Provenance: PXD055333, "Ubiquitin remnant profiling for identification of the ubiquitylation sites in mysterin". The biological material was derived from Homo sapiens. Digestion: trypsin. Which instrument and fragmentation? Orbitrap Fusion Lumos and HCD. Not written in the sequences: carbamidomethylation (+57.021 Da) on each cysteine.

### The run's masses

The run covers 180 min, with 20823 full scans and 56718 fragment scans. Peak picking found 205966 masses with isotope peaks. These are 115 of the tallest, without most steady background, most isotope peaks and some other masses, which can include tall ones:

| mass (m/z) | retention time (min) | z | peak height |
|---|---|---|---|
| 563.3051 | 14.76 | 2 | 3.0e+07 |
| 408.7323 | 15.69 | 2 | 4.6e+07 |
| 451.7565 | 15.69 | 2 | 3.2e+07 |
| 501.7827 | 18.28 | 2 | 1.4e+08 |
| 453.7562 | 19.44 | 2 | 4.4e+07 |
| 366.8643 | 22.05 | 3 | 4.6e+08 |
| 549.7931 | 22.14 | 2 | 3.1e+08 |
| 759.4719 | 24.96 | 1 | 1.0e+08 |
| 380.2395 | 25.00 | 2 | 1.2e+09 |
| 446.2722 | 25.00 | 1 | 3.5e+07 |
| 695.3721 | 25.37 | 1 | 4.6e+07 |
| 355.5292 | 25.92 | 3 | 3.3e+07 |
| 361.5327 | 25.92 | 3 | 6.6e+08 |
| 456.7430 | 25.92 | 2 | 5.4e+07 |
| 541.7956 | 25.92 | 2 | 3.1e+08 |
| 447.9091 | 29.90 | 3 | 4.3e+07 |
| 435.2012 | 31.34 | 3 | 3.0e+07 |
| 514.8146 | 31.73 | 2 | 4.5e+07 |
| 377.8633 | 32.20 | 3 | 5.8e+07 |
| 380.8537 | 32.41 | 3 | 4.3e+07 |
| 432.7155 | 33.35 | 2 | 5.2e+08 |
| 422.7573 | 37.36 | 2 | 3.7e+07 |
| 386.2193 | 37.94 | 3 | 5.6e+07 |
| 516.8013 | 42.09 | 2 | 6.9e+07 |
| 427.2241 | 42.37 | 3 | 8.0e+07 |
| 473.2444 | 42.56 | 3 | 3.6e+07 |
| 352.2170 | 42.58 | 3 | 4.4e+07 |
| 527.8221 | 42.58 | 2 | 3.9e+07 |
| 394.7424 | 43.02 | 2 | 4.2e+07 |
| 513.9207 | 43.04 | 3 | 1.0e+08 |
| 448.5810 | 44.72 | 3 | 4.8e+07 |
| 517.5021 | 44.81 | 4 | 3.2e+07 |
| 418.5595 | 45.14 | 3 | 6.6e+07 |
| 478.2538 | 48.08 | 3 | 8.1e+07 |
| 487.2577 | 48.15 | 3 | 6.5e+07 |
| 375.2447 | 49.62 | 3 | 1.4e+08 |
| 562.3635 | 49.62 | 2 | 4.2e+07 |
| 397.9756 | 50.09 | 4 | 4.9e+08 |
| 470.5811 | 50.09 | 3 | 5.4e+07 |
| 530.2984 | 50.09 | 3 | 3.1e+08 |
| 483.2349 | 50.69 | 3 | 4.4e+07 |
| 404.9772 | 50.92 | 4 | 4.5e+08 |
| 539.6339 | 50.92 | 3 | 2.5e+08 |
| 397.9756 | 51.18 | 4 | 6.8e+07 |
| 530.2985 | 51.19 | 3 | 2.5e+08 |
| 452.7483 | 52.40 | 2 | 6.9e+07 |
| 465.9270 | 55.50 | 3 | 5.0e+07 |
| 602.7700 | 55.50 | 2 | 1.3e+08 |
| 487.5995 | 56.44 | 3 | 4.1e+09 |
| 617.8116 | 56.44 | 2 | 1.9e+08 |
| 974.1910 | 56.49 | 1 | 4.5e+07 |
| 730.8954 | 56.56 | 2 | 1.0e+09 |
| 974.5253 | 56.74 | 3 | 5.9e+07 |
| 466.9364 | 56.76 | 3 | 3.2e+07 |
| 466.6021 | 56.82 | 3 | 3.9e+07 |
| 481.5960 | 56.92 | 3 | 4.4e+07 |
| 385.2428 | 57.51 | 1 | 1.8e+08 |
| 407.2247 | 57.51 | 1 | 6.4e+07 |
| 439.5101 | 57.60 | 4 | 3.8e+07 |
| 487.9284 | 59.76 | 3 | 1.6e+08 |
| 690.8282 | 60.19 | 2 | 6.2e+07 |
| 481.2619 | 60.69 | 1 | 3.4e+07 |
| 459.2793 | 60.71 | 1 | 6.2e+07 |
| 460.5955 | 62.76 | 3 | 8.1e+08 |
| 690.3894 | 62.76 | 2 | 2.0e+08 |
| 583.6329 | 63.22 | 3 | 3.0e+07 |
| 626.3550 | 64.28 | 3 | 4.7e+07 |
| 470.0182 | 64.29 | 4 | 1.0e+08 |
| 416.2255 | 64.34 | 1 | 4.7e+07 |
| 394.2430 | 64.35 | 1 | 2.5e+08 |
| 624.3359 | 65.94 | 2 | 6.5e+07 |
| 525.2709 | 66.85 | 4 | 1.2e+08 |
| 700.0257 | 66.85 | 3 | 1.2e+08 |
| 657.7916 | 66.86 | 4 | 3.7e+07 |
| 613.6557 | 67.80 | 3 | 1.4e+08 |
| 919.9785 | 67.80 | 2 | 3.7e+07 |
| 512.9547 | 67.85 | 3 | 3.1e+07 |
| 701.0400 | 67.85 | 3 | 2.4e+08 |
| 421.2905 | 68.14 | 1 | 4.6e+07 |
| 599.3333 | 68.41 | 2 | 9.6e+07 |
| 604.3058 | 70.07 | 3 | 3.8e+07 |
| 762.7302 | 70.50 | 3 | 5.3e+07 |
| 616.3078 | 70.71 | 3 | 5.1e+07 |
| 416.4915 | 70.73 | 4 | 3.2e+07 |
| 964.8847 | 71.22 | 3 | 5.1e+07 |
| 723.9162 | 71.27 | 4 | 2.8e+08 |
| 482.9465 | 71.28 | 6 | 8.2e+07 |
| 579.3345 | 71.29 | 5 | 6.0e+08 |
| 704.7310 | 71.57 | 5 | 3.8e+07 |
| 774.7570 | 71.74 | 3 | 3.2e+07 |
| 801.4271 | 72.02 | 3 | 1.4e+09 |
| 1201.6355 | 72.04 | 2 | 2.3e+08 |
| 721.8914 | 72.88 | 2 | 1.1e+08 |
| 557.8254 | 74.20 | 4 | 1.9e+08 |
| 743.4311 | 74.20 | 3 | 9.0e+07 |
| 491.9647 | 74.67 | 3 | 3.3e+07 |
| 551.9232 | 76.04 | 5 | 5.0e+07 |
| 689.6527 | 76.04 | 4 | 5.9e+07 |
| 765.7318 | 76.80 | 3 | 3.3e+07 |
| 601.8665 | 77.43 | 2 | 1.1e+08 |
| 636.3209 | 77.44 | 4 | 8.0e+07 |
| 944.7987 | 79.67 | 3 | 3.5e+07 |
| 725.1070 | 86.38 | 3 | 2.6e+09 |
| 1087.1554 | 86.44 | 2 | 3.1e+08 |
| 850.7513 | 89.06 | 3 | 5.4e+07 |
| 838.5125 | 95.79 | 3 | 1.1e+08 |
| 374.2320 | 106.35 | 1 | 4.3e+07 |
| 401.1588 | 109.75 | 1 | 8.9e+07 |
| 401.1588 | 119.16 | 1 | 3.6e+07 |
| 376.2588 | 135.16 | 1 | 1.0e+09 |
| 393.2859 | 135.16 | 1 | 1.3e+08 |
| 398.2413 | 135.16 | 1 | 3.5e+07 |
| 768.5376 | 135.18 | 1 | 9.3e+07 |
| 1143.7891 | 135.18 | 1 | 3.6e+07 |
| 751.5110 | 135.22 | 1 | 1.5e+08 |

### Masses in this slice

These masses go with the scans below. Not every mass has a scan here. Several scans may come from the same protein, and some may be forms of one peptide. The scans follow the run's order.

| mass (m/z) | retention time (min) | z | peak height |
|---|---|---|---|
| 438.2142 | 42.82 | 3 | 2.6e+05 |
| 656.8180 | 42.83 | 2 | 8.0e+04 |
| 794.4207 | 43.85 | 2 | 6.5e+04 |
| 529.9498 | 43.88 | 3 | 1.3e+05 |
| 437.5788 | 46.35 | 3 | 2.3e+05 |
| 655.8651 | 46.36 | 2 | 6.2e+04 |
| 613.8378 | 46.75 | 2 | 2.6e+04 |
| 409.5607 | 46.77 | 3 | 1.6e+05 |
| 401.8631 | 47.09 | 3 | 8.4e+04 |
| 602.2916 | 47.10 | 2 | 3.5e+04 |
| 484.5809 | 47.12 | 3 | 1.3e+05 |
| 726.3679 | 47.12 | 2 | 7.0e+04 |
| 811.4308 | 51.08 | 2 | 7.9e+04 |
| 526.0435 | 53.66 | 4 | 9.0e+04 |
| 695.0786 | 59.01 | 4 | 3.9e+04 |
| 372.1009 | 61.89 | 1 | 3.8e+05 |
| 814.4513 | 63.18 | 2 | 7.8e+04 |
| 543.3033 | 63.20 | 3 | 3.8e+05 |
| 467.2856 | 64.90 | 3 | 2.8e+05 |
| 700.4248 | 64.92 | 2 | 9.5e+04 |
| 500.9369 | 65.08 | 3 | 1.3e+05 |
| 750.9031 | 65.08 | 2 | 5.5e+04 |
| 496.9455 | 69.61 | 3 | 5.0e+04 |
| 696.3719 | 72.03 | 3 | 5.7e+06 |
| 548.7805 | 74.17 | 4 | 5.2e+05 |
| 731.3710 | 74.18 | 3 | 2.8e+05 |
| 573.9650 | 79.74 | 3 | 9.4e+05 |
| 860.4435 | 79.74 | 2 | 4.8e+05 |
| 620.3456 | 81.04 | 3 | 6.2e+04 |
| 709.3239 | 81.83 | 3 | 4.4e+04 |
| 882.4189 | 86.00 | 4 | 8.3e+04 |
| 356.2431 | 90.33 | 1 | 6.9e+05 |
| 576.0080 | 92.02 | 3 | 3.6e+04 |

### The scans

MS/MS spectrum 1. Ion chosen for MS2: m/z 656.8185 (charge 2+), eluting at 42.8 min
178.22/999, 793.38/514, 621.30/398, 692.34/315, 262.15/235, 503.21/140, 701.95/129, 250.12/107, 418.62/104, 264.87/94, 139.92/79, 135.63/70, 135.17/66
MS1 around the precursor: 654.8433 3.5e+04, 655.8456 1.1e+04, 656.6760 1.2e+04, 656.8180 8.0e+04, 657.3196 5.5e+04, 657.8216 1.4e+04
Match: NYK(+114.04)TAPFDSR, probability 90%
Protein: Cytochrome c oxidase subunit 6B1 (COX6B1, P14854)
Interpreted peaks: 262.15 [y2]; 793.38 [y7]; 621.30 [b4]; 692.34 [b5]; 250.12 [a2]

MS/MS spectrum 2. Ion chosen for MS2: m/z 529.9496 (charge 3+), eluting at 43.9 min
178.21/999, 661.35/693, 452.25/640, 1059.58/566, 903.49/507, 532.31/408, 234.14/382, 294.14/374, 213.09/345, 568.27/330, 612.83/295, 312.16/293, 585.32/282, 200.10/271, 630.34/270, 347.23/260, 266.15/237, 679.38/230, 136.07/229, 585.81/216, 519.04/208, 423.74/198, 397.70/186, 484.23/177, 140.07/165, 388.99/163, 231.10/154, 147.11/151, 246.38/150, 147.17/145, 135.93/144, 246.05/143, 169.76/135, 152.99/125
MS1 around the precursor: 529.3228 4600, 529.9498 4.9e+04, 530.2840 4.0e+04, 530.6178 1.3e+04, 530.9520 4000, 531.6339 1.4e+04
Match: ETVAQGVK(+114.04)EGQLSK, probability 99%
Protein: Protein SAAL1 (SAAL1, Q96ER3)
Interpreted peaks: 147.11 [y1]; 234.14 [y2]; 347.23 [y3]; 532.31 [y5]; 661.35 [y6]; 903.49 [y7]; 452.25 [y7^2+]; 1059.58 [y9]; 679.38 [y12^2+]; 231.10 [b2]; 585.32 [y10-H2O^2+]; 585.81 [y10-NH3^2+]; 213.09 [b2-H2O]; 312.16 [b3-H2O]; 568.27 [b6-H2O]; 200.10 [int AQ]

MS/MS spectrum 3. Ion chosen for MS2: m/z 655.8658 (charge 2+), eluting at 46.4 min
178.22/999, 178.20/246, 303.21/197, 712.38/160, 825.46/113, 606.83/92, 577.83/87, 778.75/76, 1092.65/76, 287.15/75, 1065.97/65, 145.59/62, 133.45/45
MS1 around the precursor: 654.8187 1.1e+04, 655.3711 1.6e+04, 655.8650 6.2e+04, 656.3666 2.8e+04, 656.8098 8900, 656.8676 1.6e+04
Match: VGSK(+114.04)LFFDKR, probability 90%
Protein: Eukaryotic translation initiation factor 3 subunit D (EIF3D, O15371)
Interpreted peaks: 303.21 [y2]; 712.38 [y5]; 825.46 [y6]; 577.83 [y8^2+]

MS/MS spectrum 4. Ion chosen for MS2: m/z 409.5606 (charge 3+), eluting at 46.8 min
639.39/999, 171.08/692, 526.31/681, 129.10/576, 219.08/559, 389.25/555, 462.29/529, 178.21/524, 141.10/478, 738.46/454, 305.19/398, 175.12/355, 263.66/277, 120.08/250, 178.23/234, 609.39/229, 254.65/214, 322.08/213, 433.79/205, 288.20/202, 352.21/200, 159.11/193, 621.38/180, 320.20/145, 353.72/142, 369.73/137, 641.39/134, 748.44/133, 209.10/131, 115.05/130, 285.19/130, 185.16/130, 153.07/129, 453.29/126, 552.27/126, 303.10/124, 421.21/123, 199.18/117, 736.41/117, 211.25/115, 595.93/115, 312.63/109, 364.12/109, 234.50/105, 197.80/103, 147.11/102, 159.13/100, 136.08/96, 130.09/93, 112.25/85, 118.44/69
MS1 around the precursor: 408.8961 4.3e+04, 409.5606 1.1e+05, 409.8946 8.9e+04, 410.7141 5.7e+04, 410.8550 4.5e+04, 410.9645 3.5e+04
Match: DMK(+114.04)VLHTIR, probability 99%
Protein: WD repeat domain phosphoinositide-interacting protein 2 (WIPI2, Q9Y4P8)
Interpreted peaks: 175.12 [y1]; 288.20 [y2]; 389.25 [y3]; 526.31 [y4]; 263.66 [y4^2+]; 639.39 [y5]; 320.20 [y5^2+]; 738.46 [y6]; 369.73 [y6^2+]; 254.65 [y4-H2O^2+]; 621.38 [y5-H2O]; 219.08 [a2]

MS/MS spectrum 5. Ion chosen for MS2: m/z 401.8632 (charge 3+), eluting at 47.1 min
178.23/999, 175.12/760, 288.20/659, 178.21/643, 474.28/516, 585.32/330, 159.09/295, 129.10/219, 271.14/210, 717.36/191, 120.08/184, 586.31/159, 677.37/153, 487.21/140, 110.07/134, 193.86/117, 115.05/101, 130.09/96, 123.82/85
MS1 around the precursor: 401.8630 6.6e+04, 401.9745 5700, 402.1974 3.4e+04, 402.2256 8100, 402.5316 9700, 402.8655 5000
Match: DK(+114.04)EDQWIR, probability 99%
Protein: Acireductone dioxygenase (ADI1, Q9BV57)
Interpreted peaks: 175.12 [y1]; 288.20 [y2]; 474.28 [y3]; 487.21 [b3]; 585.32 [y4-NH3]; 159.09 [W immonium]

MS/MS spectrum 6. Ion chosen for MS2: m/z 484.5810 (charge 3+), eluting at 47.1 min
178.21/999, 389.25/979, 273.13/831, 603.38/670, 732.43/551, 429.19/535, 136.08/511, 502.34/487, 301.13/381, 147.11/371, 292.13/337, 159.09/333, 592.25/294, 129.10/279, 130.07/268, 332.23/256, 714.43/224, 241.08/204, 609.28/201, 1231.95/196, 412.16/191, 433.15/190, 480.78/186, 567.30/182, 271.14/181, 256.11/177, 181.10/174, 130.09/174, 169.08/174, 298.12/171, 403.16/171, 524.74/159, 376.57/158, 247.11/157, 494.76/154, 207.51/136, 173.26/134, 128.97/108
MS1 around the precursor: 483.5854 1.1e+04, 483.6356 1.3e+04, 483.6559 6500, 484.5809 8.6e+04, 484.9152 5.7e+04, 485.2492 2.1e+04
Match: NWQYQETIK(+114.04)K, probability 99%
Protein: 26S proteasome non-ATPase regulatory subunit 6 (PSMD6, Q15008)
Interpreted peaks: 147.11 [y1]; 389.25 [y2]; 502.34 [y3]; 603.38 [y4]; 732.43 [y5]; 301.13 [b2]; 429.19 [b3]; 592.25 [b4]; 129.10 [y1-H2O]; 130.09 [y1-NH3]; 567.30 [y8-H2O^2+]; 412.16 [b3-NH3]; 273.13 [a2]; 292.13 [int QY]; 136.08 [Y immonium]; 159.09 [W immonium]

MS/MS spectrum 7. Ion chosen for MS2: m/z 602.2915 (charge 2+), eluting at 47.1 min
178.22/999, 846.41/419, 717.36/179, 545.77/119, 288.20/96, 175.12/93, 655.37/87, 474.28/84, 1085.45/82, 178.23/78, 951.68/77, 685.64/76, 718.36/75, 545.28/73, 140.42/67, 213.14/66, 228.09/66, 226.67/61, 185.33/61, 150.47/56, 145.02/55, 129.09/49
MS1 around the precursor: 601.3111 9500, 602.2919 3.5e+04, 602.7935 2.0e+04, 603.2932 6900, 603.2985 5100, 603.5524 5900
The same neutral mass as scan 5, at another charge and at about the same time. Shared peaks include scan 5's y1, y2 and y3.
Match: DK(+114.04)EDQWIR, probability 99%
Protein: Acireductone dioxygenase (ADI1, Q9BV57)
Interpreted peaks: 175.12 [y1]; 288.20 [y2]; 474.28 [y3]; 717.36 [y5]; 846.41 [y6]

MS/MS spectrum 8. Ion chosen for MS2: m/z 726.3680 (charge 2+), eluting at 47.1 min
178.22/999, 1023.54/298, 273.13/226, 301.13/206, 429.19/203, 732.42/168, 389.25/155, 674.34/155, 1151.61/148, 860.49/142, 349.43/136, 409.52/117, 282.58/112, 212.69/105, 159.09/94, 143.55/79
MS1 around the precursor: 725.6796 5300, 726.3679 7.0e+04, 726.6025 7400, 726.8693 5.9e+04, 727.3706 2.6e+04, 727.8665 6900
Same neutral mass as scan 6, in a different charge state and at about the same time. The peaks in common include that scan's b2, b3, y2 and y5.
Match: NWQYQETIK(+114.04)K, probability 80% or NWQYQETIKK(+114.04), probability 20%
Protein: 26S proteasome non-ATPase regulatory subunit 6 (PSMD6, Q15008)
Interpreted peaks for the first candidate: 389.25 [y2]; 732.42 [y5]; 860.49 [y6]; 1023.54 [y7]; 1151.61 [y8]; 301.13 [b2]; 429.19 [b3]; 273.13 [a2]; 159.09 [W immonium]

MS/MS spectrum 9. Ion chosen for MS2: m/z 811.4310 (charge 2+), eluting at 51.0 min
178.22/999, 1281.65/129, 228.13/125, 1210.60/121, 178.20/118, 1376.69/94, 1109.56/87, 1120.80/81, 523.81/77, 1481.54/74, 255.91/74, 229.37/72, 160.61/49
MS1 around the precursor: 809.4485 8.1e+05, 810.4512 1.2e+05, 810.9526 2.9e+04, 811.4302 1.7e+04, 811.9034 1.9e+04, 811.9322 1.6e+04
Match: GAVIATELK(+114.04)NNSYK, probability 80% or GAVIATELKNNSYK(+114.04), probability 5%
Protein: Eukaryotic translation initiation factor 3 subunit D (EIF3D, O15371)
Interpreted peaks for the first candidate: 1109.56 [y8]; 1210.60 [y9]; 1281.65 [y10]; 228.13 [b3]

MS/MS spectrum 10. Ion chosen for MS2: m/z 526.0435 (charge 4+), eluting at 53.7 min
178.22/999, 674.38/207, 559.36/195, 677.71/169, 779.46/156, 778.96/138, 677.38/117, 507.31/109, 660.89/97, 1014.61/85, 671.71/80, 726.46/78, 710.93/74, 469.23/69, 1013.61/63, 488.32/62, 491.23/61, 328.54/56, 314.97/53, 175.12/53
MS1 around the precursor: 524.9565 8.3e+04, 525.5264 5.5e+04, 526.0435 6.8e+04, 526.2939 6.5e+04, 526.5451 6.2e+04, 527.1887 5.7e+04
Match: AN(+0.98)GTTVHVGIHPSK(+114.04)VVITR, probability 65%
Protein: Large ribosomal subunit protein uL24 (RPL26, P61254) (or a close relative), if the peptide is right
Interpreted peaks: 175.12 [y1]; 488.32 [y4]; 1013.61 [y8]; 507.31 [y8^2+]; 660.89 [y11^2+]; 778.96 [y13^2+]; 677.38 [y18^3+]; 677.71 [y18^3+ iso1]; 779.46 [y13^2+ iso1]

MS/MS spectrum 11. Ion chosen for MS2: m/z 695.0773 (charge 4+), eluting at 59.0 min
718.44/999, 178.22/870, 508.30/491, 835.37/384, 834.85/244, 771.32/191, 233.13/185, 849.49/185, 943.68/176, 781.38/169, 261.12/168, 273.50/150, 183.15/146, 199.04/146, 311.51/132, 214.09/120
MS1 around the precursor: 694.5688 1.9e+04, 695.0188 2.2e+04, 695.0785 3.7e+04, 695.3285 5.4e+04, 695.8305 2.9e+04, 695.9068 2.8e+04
Match: SHNEACQENK(+114.04)DLQPYMPIPHVR, probability 60%
Protein: Inner nuclear membrane protein Man1 (LEMD3, Q9Y2U8), if the peptide is right
Interpreted peaks: 508.30 [y4]; 718.44 [y6]; 849.49 [y7]; 834.85 [b13^2+]; 835.37 [b20^3+]; 233.13 [int PY-CO]; 261.12 [int PY]

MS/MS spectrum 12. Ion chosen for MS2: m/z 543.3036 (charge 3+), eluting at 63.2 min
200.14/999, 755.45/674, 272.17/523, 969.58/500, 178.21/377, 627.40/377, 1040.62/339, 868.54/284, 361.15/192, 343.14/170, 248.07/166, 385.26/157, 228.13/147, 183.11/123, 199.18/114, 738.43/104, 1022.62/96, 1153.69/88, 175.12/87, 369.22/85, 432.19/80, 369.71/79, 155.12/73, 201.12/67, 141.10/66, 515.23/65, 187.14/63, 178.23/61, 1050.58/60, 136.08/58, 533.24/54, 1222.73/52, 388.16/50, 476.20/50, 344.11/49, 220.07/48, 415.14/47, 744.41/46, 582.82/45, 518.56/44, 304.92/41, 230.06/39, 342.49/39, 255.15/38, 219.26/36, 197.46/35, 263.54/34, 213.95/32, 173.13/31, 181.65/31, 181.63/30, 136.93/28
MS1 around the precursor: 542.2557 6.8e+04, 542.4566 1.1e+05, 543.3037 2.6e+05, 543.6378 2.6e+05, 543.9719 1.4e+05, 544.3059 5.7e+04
Match: NICSLATIQK(+114.04)IPR, probability 99%
Protein: WD repeat domain phosphoinositide-interacting protein 2 (WIPI2, Q9Y4P8)
Interpreted peaks: 175.12 [y1]; 272.17 [y2]; 385.26 [y3]; 627.40 [y4]; 755.45 [y5]; 868.54 [y6]; 969.58 [y7]; 1040.62 [y8]; 1153.69 [y9]; 228.13 [b2]; 388.16 [b3]; 255.15 [y2-NH3]; 738.43 [y5-NH3]; 369.71 [y5-NH3^2+]; 1022.62 [y8-H2O]; 1222.73 [y10-H2O]; 200.14 [a2]; 173.13 [int SL-CO]; 183.11 [int SL-H2O]; 201.12 [int SL]; 220.07 [int CS-CO]; 230.06 [int CS-H2O]; 248.07 [int CS]; 343.14 [int ICS-H2O]; 361.15 [int ICS]; 432.19 [int CSLA]

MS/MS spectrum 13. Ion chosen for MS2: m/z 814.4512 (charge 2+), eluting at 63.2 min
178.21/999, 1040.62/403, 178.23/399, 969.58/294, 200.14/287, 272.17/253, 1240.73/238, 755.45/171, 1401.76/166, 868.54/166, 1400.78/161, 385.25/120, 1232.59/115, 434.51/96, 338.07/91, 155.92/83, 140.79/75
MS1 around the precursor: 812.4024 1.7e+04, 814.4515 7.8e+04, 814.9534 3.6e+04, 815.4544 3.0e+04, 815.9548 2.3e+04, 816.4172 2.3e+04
Same neutral mass as scan 12, at another charge and at about the same time. Recurring here: that scan's y2, y3, y5, y6, y7 and y8.
Match: NICSLATIQK(+114.04)IPR, probability 99%
Protein: WD repeat domain phosphoinositide-interacting protein 2 (WIPI2, Q9Y4P8)
Interpreted peaks: 272.17 [y2]; 385.25 [y3]; 755.45 [y5]; 868.54 [y6]; 969.58 [y7]; 1040.62 [y8]; 1240.73 [y10]; 1400.78 [y11]; 200.14 [a2]

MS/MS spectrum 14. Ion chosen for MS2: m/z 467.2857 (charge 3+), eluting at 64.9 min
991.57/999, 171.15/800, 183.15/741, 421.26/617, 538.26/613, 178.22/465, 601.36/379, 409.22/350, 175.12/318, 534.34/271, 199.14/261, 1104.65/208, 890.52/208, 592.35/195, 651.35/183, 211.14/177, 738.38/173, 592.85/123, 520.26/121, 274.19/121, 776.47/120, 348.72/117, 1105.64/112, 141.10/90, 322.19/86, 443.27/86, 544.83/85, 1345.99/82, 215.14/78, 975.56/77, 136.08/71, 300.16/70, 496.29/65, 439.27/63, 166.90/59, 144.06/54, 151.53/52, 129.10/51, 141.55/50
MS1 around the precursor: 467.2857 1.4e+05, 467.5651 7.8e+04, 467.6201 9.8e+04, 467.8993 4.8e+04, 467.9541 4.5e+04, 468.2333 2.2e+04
Match: VVPITNK(+114.04)LFVR, probability 99%
Protein: BTB/POZ domain-containing protein KCTD3 (KCTD3, Q9Y597)
Interpreted peaks: 175.12 [y1]; 274.19 [y2]; 421.26 [y3]; 534.34 [y4]; 776.47 [y5]; 890.52 [y6]; 991.57 [y7]; 496.29 [y7^2+]; 1104.65 [y8]; 601.36 [y9^2+]; 199.14 [b2]; 592.35 [y9-H2O^2+]; 592.85 [y9-NH3^2+]; 171.15 [a2]; 183.15 [int PI-CO]; 211.14 [int PI]; 215.14 [int IT]

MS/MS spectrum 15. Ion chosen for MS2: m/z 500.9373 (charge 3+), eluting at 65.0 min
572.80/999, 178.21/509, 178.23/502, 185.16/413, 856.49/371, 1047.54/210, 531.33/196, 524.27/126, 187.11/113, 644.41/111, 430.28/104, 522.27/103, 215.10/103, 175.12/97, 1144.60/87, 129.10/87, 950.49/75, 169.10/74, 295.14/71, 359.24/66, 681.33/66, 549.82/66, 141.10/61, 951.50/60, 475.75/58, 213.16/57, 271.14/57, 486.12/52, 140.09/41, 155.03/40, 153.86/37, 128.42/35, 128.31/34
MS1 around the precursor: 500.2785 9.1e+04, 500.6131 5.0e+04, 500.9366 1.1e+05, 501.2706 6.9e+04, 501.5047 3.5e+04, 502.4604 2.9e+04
Match: LVGSPPWK(+114.04)EAFR, probability 99%
Protein: RPA-interacting protein (RPAIN, Q86UA6)
Interpreted peaks: 175.12 [y1]; 522.27 [y4]; 950.49 [y6]; 475.75 [y6^2+]; 1047.54 [y7]; 524.27 [y7^2+]; 1144.60 [y8]; 572.80 [y8^2+]; 213.16 [b2]; 185.16 [a2]

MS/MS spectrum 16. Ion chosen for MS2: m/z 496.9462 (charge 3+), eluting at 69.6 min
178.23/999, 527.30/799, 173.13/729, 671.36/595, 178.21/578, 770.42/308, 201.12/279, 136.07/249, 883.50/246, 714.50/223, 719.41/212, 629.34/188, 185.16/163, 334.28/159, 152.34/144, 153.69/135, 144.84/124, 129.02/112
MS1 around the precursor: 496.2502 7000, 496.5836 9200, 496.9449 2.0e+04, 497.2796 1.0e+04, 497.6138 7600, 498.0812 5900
Match: SLYK(+114.04)LVGSPPWK, probability 90%
Protein: RPA-interacting protein (RPAIN, Q86UA6)
Interpreted peaks: 527.30 [y4]; 671.36 [y6]; 770.42 [y7]; 883.50 [y8]; 201.12 [b2]; 719.41 [b5]; 173.13 [a2]; 136.07 [Y immonium]

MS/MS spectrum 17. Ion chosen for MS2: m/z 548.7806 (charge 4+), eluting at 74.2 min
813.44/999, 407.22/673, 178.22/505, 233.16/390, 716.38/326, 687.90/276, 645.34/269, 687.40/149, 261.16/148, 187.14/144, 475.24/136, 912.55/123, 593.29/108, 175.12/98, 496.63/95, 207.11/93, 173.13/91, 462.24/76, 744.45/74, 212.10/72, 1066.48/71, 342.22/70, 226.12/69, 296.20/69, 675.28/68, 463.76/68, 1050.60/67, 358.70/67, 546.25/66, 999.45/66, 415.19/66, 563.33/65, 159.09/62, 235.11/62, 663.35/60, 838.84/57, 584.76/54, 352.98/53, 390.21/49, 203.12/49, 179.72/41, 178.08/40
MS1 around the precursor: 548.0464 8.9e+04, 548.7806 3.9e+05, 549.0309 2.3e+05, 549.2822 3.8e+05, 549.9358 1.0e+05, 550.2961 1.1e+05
Match: IFMEK(+114.04)GDMVTLPAGIYHR, probability 90%
Protein: Acireductone dioxygenase (ADI1, Q9BV57)
Interpreted peaks: 175.12 [y1]; 475.24 [y3]; 645.34 [y5]; 716.38 [y6]; 358.70 [y6^2+]; 813.44 [y7]; 407.22 [y7^2+]; 463.76 [y8^2+]; 261.16 [b2]; 1066.48 [b8]; 233.16 [a2]; 226.12 [int PAG]

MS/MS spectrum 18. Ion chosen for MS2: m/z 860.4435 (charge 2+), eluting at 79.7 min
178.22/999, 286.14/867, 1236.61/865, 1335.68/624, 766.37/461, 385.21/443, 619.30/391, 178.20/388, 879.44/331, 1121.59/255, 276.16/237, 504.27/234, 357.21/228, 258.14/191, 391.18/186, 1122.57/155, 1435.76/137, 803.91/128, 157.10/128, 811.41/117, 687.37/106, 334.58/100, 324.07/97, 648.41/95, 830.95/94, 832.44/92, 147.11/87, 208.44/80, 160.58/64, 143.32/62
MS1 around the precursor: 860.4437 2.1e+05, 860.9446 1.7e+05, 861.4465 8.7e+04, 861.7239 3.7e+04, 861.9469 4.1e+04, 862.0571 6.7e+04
Match: VGEVVDK(+114.04)LFDLDEK, probability 99%
Protein: Protein SAAL1 (SAAL1, Q96ER3)
Interpreted peaks: 147.11 [y1]; 276.16 [y2]; 391.18 [y3]; 504.27 [y4]; 619.30 [y5]; 766.37 [y6]; 879.44 [y7]; 1121.59 [y8]; 1236.61 [y9]; 1335.68 [y10]; 157.10 [b2]; 286.14 [b3]; 385.21 [b4]; 258.14 [a3]; 357.21 [a4]

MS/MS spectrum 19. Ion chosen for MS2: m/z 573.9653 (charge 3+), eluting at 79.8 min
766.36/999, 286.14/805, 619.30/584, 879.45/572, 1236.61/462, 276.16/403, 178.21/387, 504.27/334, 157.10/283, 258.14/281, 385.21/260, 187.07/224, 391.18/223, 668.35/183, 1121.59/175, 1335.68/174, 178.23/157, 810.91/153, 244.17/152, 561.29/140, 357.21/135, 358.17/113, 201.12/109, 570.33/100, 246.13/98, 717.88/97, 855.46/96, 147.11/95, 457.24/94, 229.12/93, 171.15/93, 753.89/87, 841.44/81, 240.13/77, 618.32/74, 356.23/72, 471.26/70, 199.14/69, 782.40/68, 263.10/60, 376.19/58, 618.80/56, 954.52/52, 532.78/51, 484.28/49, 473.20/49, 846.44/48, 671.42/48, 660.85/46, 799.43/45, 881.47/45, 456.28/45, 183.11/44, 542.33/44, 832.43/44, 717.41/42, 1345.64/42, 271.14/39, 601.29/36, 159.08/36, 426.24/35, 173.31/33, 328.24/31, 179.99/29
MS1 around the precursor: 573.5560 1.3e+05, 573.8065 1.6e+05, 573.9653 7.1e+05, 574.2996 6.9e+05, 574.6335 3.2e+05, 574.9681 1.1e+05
Same neutral mass as scan 18, in a different charge state and at about the same time. Shared peaks include that scan's y3, y4, y5, y6, y7, y8, y9 and y10.
Match: VGEVVDK(+114.04)LFDLDEK, probability 99%
Protein: Protein SAAL1 (SAAL1, Q96ER3)
Interpreted peaks: 147.11 [y1]; 276.16 [y2]; 391.18 [y3]; 504.27 [y4]; 619.30 [y5]; 766.36 [y6]; 879.45 [y7]; 1121.59 [y8]; 561.29 [y8^2+]; 1236.61 [y9]; 618.80 [y9^2+]; 1335.68 [y10]; 668.35 [y10^2+]; 717.88 [y11^2+]; 782.40 [y12^2+]; 810.91 [y13^2+]; 157.10 [b2]; 286.14 [b3]; 385.21 [b4]; 484.28 [b5]; 841.44 [b7]; 954.52 [b8]; 601.29 [y5-H2O]; 258.14 [a3]; 357.21 [a4]; 456.28 [a5]; 159.08 [int GE-CO]; 171.15 [int VV-CO]; 187.07 [int GE]; 199.14 [int VV]; 201.12 [int EV-CO]; 229.12 [int EV]; 263.10 [int FD]; 356.23 [int K(+114.04)L]; 358.17 [int DK(+114.04)]; 376.19 [int LFD]; 457.24 [int VDK(+114.04)]; 471.26 [int DK(+114.04)L]; 570.33 [int VDK(+114.04)L]; 618.32 [int DK(+114.04)LF]

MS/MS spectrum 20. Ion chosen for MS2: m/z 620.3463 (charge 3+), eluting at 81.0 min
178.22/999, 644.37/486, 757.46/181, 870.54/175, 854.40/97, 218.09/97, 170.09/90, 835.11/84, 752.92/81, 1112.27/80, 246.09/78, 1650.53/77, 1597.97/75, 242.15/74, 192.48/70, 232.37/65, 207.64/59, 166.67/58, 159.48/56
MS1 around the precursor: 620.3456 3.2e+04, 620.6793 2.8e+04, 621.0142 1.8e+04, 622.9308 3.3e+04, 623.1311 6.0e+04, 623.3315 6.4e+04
Match: NMLQFNLQILPK(+114.04)SAK, probability 80% or NMLQFNLQILPKSAK(+114.04), probability 10%
Protein: Eukaryotic translation initiation factor 3 subunit D (EIF3D, O15371)
Interpreted peaks for the first candidate: 644.37 [y5]; 757.46 [y6]; 870.54 [y7]; 246.09 [b2]; 218.09 [a2]

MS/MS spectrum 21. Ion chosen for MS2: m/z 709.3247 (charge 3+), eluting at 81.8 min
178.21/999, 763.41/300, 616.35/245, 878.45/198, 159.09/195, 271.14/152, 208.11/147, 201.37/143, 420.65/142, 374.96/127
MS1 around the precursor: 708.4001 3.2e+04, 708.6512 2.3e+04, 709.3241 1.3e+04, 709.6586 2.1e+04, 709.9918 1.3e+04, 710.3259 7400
Match: SDWEVK(+114.04)EEMDFPQLMK, probability 60%
Protein: Eukaryotic translation initiation factor 3 subunit D (EIF3D, O15371), if the peptide is right
Interpreted peaks: 616.35 [y5]; 763.41 [y6]; 878.45 [y7]; 159.09 [W immonium]

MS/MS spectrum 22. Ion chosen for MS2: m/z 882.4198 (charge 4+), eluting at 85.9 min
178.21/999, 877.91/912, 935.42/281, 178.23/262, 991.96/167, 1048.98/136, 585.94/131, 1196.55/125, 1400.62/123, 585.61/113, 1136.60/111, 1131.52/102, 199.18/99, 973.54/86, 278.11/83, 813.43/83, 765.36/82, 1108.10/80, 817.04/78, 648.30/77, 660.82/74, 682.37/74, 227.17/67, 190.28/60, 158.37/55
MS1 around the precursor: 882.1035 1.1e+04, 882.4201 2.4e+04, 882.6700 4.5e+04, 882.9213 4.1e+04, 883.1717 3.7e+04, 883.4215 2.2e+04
Match: LLVGAADGYLYMYNLDPQEGGECALMK(+114.04)QHR, probability 90%
Protein: WD repeat domain phosphoinositide-interacting protein 2 (WIPI2, Q9Y4P8)
Interpreted peaks: 682.37 [y4]; 813.43 [y5]; 765.36 [y12^2+]; 877.91 [y14^2+]; 585.61 [y14^3+]; 935.42 [y15^2+]; 991.96 [y16^2+]; 1048.98 [y17^2+]; 227.17 [b2]; 973.54 [b10]; 1136.60 [b11]; 199.18 [a2]

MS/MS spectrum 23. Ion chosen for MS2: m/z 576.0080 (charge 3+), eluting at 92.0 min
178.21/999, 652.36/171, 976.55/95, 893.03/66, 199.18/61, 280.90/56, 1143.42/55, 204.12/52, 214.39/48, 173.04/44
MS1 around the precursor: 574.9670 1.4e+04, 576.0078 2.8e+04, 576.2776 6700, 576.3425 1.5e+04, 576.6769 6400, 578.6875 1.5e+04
Match: LIPVPMVGFK(+114.04)ELLR, probability 60%
Protein: Nucleoporin p54 (NUP54, Q7Z3B4), if the peptide is right
Interpreted peaks: 976.55 [y7]; 652.36 [y10^2+]; 199.18 [a2]

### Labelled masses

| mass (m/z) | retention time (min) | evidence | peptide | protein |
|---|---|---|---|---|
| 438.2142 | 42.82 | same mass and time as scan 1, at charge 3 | NYK(+114.04)TAPFDSR | COX6B1 |
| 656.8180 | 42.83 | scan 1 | NYK(+114.04)TAPFDSR | COX6B1 |
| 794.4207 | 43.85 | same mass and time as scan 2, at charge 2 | ETVAQGVK(+114.04)EGQLSK | SAAL1 |
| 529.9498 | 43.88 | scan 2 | ETVAQGVK(+114.04)EGQLSK | SAAL1 |
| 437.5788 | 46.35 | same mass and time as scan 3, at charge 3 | VGSK(+114.04)LFFDKR | EIF3D |
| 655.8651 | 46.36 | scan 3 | VGSK(+114.04)LFFDKR | EIF3D |
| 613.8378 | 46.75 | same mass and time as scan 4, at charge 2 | DMK(+114.04)VLHTIR | WIPI2 |
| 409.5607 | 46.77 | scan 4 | DMK(+114.04)VLHTIR | WIPI2 |
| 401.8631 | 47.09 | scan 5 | DK(+114.04)EDQWIR | ADI1 |
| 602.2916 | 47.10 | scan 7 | DK(+114.04)EDQWIR | ADI1 |
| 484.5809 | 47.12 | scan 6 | NWQYQETIK(+114.04)K | PSMD6 |
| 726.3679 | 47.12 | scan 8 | NWQYQETIK(+114.04)K (site uncertain) | PSMD6 |
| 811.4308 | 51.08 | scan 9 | GAVIATELK(+114.04)NNSYK (site uncertain) | EIF3D |
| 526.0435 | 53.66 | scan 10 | AN(+0.98)GTTVHVGIHPSK(+114.04)VVITR (uncertain) | RPL26 (or a close relative), if the peptide is right |
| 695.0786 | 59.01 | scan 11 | SHNEACQENK(+114.04)DLQPYMPIPHVR (uncertain) | LEMD3, if the peptide is right |
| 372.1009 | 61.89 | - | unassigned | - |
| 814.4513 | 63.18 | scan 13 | NICSLATIQK(+114.04)IPR | WIPI2 |
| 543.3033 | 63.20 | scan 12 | NICSLATIQK(+114.04)IPR | WIPI2 |
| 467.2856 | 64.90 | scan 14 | VVPITNK(+114.04)LFVR | KCTD3 |
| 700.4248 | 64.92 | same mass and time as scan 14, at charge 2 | VVPITNK(+114.04)LFVR | KCTD3 |
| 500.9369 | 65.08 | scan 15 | LVGSPPWK(+114.04)EAFR | RPAIN |
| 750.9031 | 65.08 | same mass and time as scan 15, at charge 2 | LVGSPPWK(+114.04)EAFR | RPAIN |
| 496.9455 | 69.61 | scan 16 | SLYK(+114.04)LVGSPPWK | RPAIN |
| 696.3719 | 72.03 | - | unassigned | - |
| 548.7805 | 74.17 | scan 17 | IFMEK(+114.04)GDMVTLPAGIYHR | ADI1 |
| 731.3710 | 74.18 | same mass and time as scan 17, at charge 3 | IFMEK(+114.04)GDMVTLPAGIYHR | ADI1 |
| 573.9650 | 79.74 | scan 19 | VGEVVDK(+114.04)LFDLDEK | SAAL1 |
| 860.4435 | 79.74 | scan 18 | VGEVVDK(+114.04)LFDLDEK | SAAL1 |
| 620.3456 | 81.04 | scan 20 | NMLQFNLQILPK(+114.04)SAK (site uncertain) | EIF3D |
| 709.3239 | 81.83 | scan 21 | SDWEVK(+114.04)EEMDFPQLMK (uncertain) | EIF3D, if the peptide is right |
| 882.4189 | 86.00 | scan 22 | LLVGAADGYLYMYNLDPQEGGECALMK(+114.04)QHR | WIPI2 |
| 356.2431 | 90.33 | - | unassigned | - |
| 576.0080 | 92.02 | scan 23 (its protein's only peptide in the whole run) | LIPVPMVGFK(+114.04)ELLR (uncertain) | NUP54, if the peptide is right (rests on one peptide) |

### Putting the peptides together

- Scans 2, 18 and 19: 2 peptides of Protein SAAL1 (SAAL1, Q96ER3). These scans cover residues 203-216 and 414-427 of its 474 residues.
- Scans 3, 9 and 20: 3 peptides of Eukaryotic translation initiation factor 3 subunit D (EIF3D, O15371). These scans cover residues 113-127, 272-281 and 418-431 of its 548 residues. Scan 21 may belong here too.
- Scans 4, 12, 13 and 22: 3 peptides of WD repeat domain phosphoinositide-interacting protein 2 (WIPI2, Q9Y4P8). These scans cover residues 144-152 and 332-374 of its 454 residues.
- Scans 5, 7 and 17: 2 peptides of Acireductone dioxygenase (ADI1, Q9BV57). These scans cover residues 109-134 of its 179 residues.
- Scans 15 and 16: 2 peptides of RPA-interacting protein (RPAIN, Q86UA6). These scans cover residues 11-26 of its 219 residues.